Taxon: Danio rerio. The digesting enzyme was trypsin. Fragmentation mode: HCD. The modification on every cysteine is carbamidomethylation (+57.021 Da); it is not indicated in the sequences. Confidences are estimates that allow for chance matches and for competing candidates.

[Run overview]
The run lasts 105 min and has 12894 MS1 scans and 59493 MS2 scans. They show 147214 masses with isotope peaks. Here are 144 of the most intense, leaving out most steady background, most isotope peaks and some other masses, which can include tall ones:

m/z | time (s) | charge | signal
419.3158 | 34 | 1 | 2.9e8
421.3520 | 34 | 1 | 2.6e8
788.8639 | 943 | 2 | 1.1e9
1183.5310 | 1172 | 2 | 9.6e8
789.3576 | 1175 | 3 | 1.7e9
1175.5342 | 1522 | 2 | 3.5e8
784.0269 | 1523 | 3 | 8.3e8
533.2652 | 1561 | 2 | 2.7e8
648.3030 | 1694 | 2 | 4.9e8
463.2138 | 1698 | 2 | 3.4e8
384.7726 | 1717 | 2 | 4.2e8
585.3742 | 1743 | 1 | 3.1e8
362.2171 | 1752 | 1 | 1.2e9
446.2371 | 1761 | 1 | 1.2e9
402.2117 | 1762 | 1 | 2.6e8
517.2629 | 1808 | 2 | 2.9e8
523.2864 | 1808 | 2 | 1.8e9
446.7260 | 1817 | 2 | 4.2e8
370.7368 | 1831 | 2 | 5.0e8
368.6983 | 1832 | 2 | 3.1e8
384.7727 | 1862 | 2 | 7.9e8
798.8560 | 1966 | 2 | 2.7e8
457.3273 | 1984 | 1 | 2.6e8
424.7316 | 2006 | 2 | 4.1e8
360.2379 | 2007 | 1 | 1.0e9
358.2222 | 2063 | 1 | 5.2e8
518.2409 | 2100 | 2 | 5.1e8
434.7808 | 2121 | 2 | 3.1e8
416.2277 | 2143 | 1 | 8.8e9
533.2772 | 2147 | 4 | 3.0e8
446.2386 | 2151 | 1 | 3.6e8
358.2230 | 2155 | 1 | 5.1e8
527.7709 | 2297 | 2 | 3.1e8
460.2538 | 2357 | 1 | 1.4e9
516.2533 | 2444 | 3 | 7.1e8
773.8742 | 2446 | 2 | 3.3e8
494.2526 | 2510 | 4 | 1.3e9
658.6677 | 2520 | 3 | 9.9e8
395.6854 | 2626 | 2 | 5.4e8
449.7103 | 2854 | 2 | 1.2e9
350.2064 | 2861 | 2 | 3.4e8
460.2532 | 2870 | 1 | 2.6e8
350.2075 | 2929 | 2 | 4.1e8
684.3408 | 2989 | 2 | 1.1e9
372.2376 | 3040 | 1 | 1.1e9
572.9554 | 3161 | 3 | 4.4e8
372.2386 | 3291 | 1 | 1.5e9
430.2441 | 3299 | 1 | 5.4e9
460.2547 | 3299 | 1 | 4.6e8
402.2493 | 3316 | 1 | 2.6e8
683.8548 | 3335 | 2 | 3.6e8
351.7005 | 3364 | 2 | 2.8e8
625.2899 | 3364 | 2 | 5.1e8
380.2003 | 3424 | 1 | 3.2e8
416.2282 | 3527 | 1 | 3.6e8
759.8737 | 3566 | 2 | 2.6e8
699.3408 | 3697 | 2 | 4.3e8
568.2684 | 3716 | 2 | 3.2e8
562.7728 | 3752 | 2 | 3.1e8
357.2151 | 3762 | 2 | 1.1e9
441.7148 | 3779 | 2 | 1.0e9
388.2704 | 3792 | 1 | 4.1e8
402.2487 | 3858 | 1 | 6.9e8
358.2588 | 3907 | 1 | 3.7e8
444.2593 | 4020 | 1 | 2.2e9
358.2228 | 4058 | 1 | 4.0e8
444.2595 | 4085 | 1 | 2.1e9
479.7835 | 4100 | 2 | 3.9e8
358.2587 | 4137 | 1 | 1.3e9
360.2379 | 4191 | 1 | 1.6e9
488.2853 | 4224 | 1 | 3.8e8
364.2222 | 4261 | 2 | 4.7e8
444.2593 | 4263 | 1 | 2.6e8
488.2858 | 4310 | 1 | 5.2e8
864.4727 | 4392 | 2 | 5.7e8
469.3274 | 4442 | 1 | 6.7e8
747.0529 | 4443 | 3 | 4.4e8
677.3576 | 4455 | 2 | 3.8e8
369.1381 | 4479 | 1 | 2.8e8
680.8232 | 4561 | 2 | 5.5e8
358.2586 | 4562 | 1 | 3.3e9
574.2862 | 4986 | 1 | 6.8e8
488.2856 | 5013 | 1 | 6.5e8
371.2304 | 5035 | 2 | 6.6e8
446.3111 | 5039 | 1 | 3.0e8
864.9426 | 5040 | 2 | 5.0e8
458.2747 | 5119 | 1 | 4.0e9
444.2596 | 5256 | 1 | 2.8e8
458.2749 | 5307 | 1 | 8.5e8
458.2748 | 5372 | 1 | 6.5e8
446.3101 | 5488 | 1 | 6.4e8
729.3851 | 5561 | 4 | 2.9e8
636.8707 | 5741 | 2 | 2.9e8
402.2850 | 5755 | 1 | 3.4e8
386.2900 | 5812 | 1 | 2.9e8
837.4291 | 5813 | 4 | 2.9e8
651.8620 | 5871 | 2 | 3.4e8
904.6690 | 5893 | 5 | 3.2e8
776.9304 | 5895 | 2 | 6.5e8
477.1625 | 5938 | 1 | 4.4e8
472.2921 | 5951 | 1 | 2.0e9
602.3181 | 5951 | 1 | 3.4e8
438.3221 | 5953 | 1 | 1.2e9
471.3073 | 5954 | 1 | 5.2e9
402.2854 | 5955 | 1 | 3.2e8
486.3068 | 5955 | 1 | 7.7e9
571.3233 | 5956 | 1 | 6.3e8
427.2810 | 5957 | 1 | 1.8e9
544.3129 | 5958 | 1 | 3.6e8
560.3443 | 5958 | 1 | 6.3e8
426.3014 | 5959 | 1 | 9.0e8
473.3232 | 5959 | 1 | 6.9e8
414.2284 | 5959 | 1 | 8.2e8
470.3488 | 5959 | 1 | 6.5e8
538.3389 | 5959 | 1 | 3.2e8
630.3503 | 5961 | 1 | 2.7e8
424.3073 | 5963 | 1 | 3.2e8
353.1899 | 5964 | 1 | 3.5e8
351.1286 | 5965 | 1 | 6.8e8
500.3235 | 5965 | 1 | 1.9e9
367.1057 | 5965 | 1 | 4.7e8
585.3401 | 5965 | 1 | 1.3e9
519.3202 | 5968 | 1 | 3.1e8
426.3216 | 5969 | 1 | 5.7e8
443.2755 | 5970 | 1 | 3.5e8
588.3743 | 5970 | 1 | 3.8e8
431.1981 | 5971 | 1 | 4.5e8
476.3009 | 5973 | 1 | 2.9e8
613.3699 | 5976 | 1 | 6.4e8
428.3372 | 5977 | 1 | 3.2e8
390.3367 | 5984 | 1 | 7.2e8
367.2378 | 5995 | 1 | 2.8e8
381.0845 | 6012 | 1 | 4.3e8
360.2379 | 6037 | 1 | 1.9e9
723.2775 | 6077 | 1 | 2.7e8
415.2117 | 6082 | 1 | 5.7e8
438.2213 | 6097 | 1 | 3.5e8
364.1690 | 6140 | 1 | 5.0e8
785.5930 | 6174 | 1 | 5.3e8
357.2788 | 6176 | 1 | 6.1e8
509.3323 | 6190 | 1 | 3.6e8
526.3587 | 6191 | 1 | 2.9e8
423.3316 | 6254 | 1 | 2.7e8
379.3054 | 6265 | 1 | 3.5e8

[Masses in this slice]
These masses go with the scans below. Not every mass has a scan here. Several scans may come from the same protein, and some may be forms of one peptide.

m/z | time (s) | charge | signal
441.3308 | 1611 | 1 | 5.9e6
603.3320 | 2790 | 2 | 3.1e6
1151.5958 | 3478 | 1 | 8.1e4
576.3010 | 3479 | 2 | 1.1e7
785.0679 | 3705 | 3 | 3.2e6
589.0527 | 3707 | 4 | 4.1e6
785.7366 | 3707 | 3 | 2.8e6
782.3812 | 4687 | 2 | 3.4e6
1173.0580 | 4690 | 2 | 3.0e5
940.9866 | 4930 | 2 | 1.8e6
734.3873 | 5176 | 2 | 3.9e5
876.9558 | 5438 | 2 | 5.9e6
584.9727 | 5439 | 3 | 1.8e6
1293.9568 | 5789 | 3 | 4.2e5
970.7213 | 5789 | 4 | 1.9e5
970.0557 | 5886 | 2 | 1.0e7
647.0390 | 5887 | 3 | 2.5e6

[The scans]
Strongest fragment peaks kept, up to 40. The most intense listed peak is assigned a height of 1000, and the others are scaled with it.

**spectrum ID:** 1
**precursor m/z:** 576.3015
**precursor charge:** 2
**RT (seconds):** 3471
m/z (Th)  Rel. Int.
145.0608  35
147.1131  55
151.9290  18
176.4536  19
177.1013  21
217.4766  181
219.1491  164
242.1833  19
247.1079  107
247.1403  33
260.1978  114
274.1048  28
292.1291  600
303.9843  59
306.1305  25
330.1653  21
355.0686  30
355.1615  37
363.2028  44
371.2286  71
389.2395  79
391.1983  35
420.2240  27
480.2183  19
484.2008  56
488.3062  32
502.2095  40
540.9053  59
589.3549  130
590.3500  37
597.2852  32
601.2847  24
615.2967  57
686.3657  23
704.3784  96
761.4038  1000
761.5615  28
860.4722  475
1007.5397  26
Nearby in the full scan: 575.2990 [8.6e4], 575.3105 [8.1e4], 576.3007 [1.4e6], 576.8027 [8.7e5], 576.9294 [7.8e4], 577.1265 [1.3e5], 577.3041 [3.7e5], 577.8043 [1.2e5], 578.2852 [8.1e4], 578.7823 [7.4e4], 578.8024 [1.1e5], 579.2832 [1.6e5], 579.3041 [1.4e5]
Peak labels: 145.06 (b2); 147.11 (y1); 260.20 (y2); 274.10 (internal GDT); 292.13 (b3); 330.17 (internal TVE); 363.20 (a4); 371.23 (y3-H2O); 389.24 (y3); 391.20 (b4); 488.31 (y4); 589.35 (y5); 686.37 (y6-H2O); 704.38 (y6); 761.40 (y7); 860.47 (y8); 1007.54 (y9)
Best hit: SGFVGDTVELK 0.99
Protein: Nectin 1b isoform X10 (nectin1b, A0AC58HTH8)

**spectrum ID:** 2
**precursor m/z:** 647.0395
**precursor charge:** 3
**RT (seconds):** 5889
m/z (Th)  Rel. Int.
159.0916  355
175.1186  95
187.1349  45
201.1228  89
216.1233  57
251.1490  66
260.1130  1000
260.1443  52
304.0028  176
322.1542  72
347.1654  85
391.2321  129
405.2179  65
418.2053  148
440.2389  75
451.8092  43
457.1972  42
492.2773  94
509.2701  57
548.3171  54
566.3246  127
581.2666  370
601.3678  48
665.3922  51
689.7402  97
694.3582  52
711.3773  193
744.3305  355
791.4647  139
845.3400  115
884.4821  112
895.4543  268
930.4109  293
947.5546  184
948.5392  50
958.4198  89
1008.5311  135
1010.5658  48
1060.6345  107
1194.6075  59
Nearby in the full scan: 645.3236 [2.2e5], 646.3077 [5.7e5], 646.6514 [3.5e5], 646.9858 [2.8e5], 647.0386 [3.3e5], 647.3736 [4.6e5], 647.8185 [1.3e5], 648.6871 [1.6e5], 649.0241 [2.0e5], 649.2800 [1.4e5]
Peak labels: 391.23 (y3); 492.28 (y4); 509.27 (b5-NH3); 694.36 (b7-NH3); 711.38 (b7); 791.46 (y7); 947.55 (y9); 1060.63 (y10)
Best hit: QNVAIANPALGVSVLTPFK 0.90
Protein: Nectin 1b isoform X10 (nectin1b, A0AC58HTH8)

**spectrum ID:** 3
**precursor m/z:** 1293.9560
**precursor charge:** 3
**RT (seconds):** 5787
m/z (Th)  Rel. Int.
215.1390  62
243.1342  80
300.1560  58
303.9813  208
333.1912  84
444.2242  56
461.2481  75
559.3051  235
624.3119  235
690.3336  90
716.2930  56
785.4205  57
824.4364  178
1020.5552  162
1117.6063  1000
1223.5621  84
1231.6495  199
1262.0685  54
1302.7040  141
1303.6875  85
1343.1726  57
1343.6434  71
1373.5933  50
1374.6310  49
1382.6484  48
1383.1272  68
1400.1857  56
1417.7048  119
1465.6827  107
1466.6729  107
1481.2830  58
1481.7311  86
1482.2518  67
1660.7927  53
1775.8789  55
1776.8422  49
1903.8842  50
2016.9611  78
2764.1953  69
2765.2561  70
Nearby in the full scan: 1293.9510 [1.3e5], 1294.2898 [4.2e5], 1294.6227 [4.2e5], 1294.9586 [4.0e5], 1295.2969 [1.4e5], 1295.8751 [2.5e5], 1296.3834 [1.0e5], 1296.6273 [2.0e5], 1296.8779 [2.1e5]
Peak labels: 215.14 (a2); 243.13 (b2); 300.16 (b3); 333.19 (y2); 444.22 (y3-NH3); 461.25 (y3); 559.31 (y9++); 624.31 (y4); 716.29 (b7-NH3); 824.44 (y6); 1020.56 (y8); 1117.61 (y9); 1223.56 (b21-NH3++); 1231.65 (y10); 1302.70 (y11); 1343.17 (y23++); 1373.59 (b24-NH3++); 1417.70 (y12); 1465.68 (b12); 1775.88 (b15); 1903.88 (b16); 2016.96 (b17)
Best hit: IEGFDGNWYLNRPNVQLTCNADANPPVTVYQWK 0.99
Protein: Nectin 1b isoform X10 (nectin1b, A0AC58HTH8)

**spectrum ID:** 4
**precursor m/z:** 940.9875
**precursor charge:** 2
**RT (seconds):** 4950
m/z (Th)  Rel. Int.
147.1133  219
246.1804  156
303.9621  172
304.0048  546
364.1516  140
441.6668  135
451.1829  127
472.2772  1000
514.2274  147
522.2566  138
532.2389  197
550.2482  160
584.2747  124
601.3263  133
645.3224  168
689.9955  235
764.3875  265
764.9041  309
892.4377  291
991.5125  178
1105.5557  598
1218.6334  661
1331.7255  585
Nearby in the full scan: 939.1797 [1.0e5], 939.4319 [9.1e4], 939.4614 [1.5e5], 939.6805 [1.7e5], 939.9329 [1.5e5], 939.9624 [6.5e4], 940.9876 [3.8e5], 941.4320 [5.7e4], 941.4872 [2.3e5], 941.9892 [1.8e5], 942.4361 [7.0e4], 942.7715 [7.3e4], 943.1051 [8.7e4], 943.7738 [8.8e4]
Peak labels: 147.11 (y1); 246.18 (y2); 364.15 (b3); 451.18 (b4); 472.28 (y4); 522.26 (a5); 532.24 (b5-H2O); 550.25 (b5); 601.33 (y5); 645.32 (b6-H2O); 764.39 (y6); 892.44 (y7); 991.51 (y8); 1105.56 (y9); 1218.63 (y10); 1331.73 (y11)
Best hit: FTDSVILNVQYEPEVK 0.99
Protein: Nectin 1b isoform X10 (nectin1b, A0AC58HTH8)

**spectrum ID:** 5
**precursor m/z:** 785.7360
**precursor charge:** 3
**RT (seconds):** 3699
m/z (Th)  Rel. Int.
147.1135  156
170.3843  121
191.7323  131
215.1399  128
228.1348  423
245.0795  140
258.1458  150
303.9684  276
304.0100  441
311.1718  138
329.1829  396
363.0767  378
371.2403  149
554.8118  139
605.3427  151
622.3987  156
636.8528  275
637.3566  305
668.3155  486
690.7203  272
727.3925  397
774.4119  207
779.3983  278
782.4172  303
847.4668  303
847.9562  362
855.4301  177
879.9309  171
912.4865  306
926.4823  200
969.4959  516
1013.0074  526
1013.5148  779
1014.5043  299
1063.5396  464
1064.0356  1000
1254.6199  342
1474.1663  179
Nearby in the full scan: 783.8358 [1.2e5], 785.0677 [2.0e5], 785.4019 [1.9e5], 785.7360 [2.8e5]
Peak labels: 147.11 (y1); 228.13 (b3); 258.15 (y2-NH3); 311.17 (b4-H2O); 329.18 (b4); 779.40 (precursor-NH3+++); 782.42 (y13-NH3++); 847.47 (y14++); 969.50 (y16++); 1013.01 (y17++); 1013.51 (y17++ isotope); 1063.54 (y18++); 1064.04 (y18++ isotope); 1254.62 (y10)
Best hit: GGLTSDEIQVVHLDKEDEIQK as its M+2 isotope 0.90
Protein: Nectin 1b isoform X10 (nectin1b, A0AC58HTH8)

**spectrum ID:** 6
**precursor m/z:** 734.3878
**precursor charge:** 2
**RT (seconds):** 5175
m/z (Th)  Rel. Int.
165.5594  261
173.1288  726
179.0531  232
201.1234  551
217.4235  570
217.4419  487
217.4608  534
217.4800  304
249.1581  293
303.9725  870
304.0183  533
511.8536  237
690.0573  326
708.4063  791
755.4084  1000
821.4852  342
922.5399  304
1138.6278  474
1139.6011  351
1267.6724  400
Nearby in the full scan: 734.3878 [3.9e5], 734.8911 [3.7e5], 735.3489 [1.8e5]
Peak labels: 173.13 (a2); 201.12 (b2); 708.41 (y6); 821.49 (y7); 922.54 (y8); 1138.63 (y10); 1267.67 (y11)
Best hit: SLEDTTIVFSSLR 0.90
Protein: Nectin 1b isoform X10 (nectin1b, A0AC58HTH8)

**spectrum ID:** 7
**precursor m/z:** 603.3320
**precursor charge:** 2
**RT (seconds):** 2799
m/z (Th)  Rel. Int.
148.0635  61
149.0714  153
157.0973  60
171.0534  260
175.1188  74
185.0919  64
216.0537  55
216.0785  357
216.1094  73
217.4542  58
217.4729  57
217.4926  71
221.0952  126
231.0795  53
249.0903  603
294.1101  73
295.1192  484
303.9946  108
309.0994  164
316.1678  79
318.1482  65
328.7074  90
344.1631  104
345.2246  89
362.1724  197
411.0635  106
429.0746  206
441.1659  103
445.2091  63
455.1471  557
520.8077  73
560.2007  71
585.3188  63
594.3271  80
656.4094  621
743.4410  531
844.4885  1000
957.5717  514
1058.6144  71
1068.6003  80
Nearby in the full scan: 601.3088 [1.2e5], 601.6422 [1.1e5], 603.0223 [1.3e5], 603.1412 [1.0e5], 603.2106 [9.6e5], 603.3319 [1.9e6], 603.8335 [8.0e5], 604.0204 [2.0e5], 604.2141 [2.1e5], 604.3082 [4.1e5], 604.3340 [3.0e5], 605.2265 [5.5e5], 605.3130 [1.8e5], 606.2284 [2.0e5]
Peak labels: 175.12 (y1); 185.09 (b2-CH4SO); 221.10 (a2); 231.08 (b2-H2O); 249.09 (b2); 328.71 (y6++); 344.16 (b3-H2O); 345.22 (y3); 362.17 (b3); 445.21 (b4-H2O); 520.81 (y10-H2O++); 594.33 (precursor-H2O++); 656.41 (y6); 743.44 (y7); 844.49 (y8); 957.57 (y9); 1058.61 (y10)
Best hit: M(ox)TLTSPTIVAR 0.99
Protein: Nectin 1b isoform X10 (nectin1b, A0AC58HTH8)

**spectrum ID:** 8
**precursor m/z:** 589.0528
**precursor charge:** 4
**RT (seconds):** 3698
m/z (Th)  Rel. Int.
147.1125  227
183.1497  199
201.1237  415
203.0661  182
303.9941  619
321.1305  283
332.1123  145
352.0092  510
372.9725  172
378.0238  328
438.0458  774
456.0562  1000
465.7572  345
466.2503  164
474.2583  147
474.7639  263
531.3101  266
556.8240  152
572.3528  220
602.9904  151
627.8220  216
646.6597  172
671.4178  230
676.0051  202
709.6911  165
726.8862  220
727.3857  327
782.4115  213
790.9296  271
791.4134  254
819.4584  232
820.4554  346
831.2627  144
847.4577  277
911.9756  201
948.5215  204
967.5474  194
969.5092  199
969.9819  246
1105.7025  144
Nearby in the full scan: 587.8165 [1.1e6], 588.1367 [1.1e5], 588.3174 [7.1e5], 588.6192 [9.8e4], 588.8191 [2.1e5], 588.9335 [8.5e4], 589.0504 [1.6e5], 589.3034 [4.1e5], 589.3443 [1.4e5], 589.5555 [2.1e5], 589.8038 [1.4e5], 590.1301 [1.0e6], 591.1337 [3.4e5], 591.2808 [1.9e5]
Peak labels: 147.11 (y1); 627.82 (y10++); 646.66 (y16+++); 726.89 (y12++); 727.39 (y12++ isotope); 782.41 (y13-NH3++); 790.93 (y13++); 847.46 (y14++); 911.98 (y15++); 969.51 (y16++)
Best hit: GGLTSDEIQVVHLDKEDEIQK 0.90
Protein: Nectin 1b isoform X10 (nectin1b, A0AC58HTH8)

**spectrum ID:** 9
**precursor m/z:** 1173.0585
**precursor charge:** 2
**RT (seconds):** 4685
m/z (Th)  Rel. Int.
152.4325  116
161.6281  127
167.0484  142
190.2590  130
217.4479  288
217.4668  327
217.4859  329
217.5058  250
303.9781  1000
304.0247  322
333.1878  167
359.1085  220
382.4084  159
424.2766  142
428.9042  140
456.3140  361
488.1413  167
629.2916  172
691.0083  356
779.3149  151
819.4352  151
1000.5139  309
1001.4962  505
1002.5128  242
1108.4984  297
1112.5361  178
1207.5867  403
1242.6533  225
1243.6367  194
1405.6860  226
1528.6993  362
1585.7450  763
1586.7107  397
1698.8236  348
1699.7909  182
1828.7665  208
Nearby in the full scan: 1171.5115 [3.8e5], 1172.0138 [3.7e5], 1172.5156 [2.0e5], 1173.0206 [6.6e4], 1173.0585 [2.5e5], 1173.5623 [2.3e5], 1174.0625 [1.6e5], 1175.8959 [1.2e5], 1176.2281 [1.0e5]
Peak labels: 333.19 (y3); 629.29 (b6-H2O); 819.44 (y8); 1108.50 (y10); 1207.59 (y11); 1528.70 (y14); 1585.75 (y15); 1698.82 (y16)
Best hit: GPVTYELGGTYVCEATNSIGTR 0.90
Protein: Nectin 1b isoform X10 (nectin1b, A0AC58HTH8)

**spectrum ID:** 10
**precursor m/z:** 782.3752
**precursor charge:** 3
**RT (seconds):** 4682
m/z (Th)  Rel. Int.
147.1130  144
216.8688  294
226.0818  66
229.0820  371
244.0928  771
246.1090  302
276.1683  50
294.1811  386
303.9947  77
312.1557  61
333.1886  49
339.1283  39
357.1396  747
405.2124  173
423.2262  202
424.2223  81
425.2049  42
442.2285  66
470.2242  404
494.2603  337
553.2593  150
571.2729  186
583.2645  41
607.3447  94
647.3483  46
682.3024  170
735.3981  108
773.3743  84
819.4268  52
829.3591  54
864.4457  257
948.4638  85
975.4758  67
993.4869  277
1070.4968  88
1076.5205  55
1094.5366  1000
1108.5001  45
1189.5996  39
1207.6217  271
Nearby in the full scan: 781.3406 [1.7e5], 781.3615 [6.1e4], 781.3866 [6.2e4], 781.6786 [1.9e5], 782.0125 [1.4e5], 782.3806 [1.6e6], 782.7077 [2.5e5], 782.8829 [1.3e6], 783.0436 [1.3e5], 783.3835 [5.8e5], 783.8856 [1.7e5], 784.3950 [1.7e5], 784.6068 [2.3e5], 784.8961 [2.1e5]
The same neutral mass as scan 9, at another charge and at about the same time. Recurring here: scan 9's y3, y8 and y10.
Peak labels: 276.17 (y2); 333.19 (y3); 647.35 (y6); 819.43 (y8); 948.46 (y9); 975.48 (b10); 1108.50 (y10)
Best hit: GPVTYELGGTYVCEATNSIGTR 0.90
Protein: Nectin 1b isoform X10 (nectin1b, A0AC58HTH8)

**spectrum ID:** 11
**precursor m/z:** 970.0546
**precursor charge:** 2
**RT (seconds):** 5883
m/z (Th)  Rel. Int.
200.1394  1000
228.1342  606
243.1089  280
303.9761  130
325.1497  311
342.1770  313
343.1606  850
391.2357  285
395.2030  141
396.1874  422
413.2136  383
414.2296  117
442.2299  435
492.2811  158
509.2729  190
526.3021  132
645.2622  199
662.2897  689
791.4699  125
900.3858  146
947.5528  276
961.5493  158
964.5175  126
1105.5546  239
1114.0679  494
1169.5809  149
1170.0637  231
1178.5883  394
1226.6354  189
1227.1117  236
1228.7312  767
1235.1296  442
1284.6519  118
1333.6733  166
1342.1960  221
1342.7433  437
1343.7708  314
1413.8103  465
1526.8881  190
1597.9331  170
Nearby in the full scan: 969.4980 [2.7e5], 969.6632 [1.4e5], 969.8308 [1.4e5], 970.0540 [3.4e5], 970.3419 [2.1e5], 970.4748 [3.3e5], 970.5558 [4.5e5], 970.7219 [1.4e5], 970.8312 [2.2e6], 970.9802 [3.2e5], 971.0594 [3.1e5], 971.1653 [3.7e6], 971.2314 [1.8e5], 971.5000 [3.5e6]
Same neutral mass as scan 2, in a different charge state and at about the same time. Shared peaks include that scan's y3, y4, y7 and y9.
Peak labels: 243.11 (b2); 325.15 (b3-NH3); 342.18 (b3); 391.24 (y3); 395.20 (b4-H2O); 396.19 (b4-NH3); 413.21 (b4); 492.28 (y4); 509.27 (b5-NH3); 526.30 (b5); 791.47 (y7); 947.55 (y9); 961.55 (precursor-NH3++); 1228.73 (y12); 1413.81 (y14); 1526.89 (y15); 1597.93 (y16)
Best hit: QNVAIANPALGVSVLTPFK 0.99
Protein: Nectin 1b isoform X10 (nectin1b, A0AC58HTH8)

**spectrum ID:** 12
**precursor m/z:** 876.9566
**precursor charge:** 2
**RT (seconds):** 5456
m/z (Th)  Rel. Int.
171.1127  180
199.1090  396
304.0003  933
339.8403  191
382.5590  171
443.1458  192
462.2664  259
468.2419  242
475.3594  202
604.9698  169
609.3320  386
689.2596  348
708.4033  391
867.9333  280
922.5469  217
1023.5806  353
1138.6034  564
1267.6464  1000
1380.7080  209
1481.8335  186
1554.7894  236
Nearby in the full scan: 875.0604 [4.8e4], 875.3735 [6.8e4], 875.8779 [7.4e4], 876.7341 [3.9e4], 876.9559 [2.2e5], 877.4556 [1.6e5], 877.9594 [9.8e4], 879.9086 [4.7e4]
Compared with scan 6, the neutral mass is about 285.14 Da heavier. Recurring here: that scan's y6, y8, y10 and y11.
Peak labels: 171.11 (a2); 199.11 (b2); 462.27 (y4); 468.24 (b5-H2O); 609.33 (y5); 708.40 (y6); 867.93 (precursor-H2O++); 922.55 (y8); 1023.58 (y9); 1138.60 (y10); 1267.65 (y11); 1554.79 (y14)
Best hit: TPSSLEDTTIVFSSLR 0.99
Protein: Nectin 1b isoform X10 (nectin1b, A0AC58HTH8)

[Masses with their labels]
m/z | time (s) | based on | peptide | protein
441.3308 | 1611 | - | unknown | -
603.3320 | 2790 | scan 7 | M(ox)TLTSPTIVAR | nectin1b
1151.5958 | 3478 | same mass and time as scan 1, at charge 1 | SGFVGDTVELK | nectin1b
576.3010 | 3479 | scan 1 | SGFVGDTVELK | nectin1b
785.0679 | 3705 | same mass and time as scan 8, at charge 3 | GGLTSDEIQVVHLDKEDEIQK | nectin1b
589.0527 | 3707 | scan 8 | GGLTSDEIQVVHLDKEDEIQK | nectin1b
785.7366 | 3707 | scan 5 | GGLTSDEIQVVHLDKEDEIQK as its M+2 isotope | nectin1b
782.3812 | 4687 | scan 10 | GPVTYELGGTYVCEATNSIGTR | nectin1b
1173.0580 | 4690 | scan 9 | GPVTYELGGTYVCEATNSIGTR | nectin1b
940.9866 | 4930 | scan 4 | FTDSVILNVQYEPEVK | nectin1b
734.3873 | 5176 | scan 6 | SLEDTTIVFSSLR | nectin1b
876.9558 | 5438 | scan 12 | TPSSLEDTTIVFSSLR | nectin1b
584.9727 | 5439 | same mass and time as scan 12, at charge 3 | TPSSLEDTTIVFSSLR | nectin1b
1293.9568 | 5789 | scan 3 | IEGFDGNWYLNRPNVQLTCNADANPPVTVYQWK | nectin1b
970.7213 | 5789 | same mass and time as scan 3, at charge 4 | IEGFDGNWYLNRPNVQLTCNADANPPVTVYQWK | nectin1b
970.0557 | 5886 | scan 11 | QNVAIANPALGVSVLTPFK | nectin1b
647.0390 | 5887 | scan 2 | QNVAIANPALGVSVLTPFK | nectin1b

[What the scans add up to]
- Scans 1, 2, 3, 4, 5, 6, 7, 8, 9, 10, 11 and 12: 9 peptides of Nectin 1b isoform X10 (nectin1b, A0AC58HTH8). These scans cover residues 32-42, 68-86, 100-115, 150-160, 234-282, 303-324 and 406-426 of its 498 residues.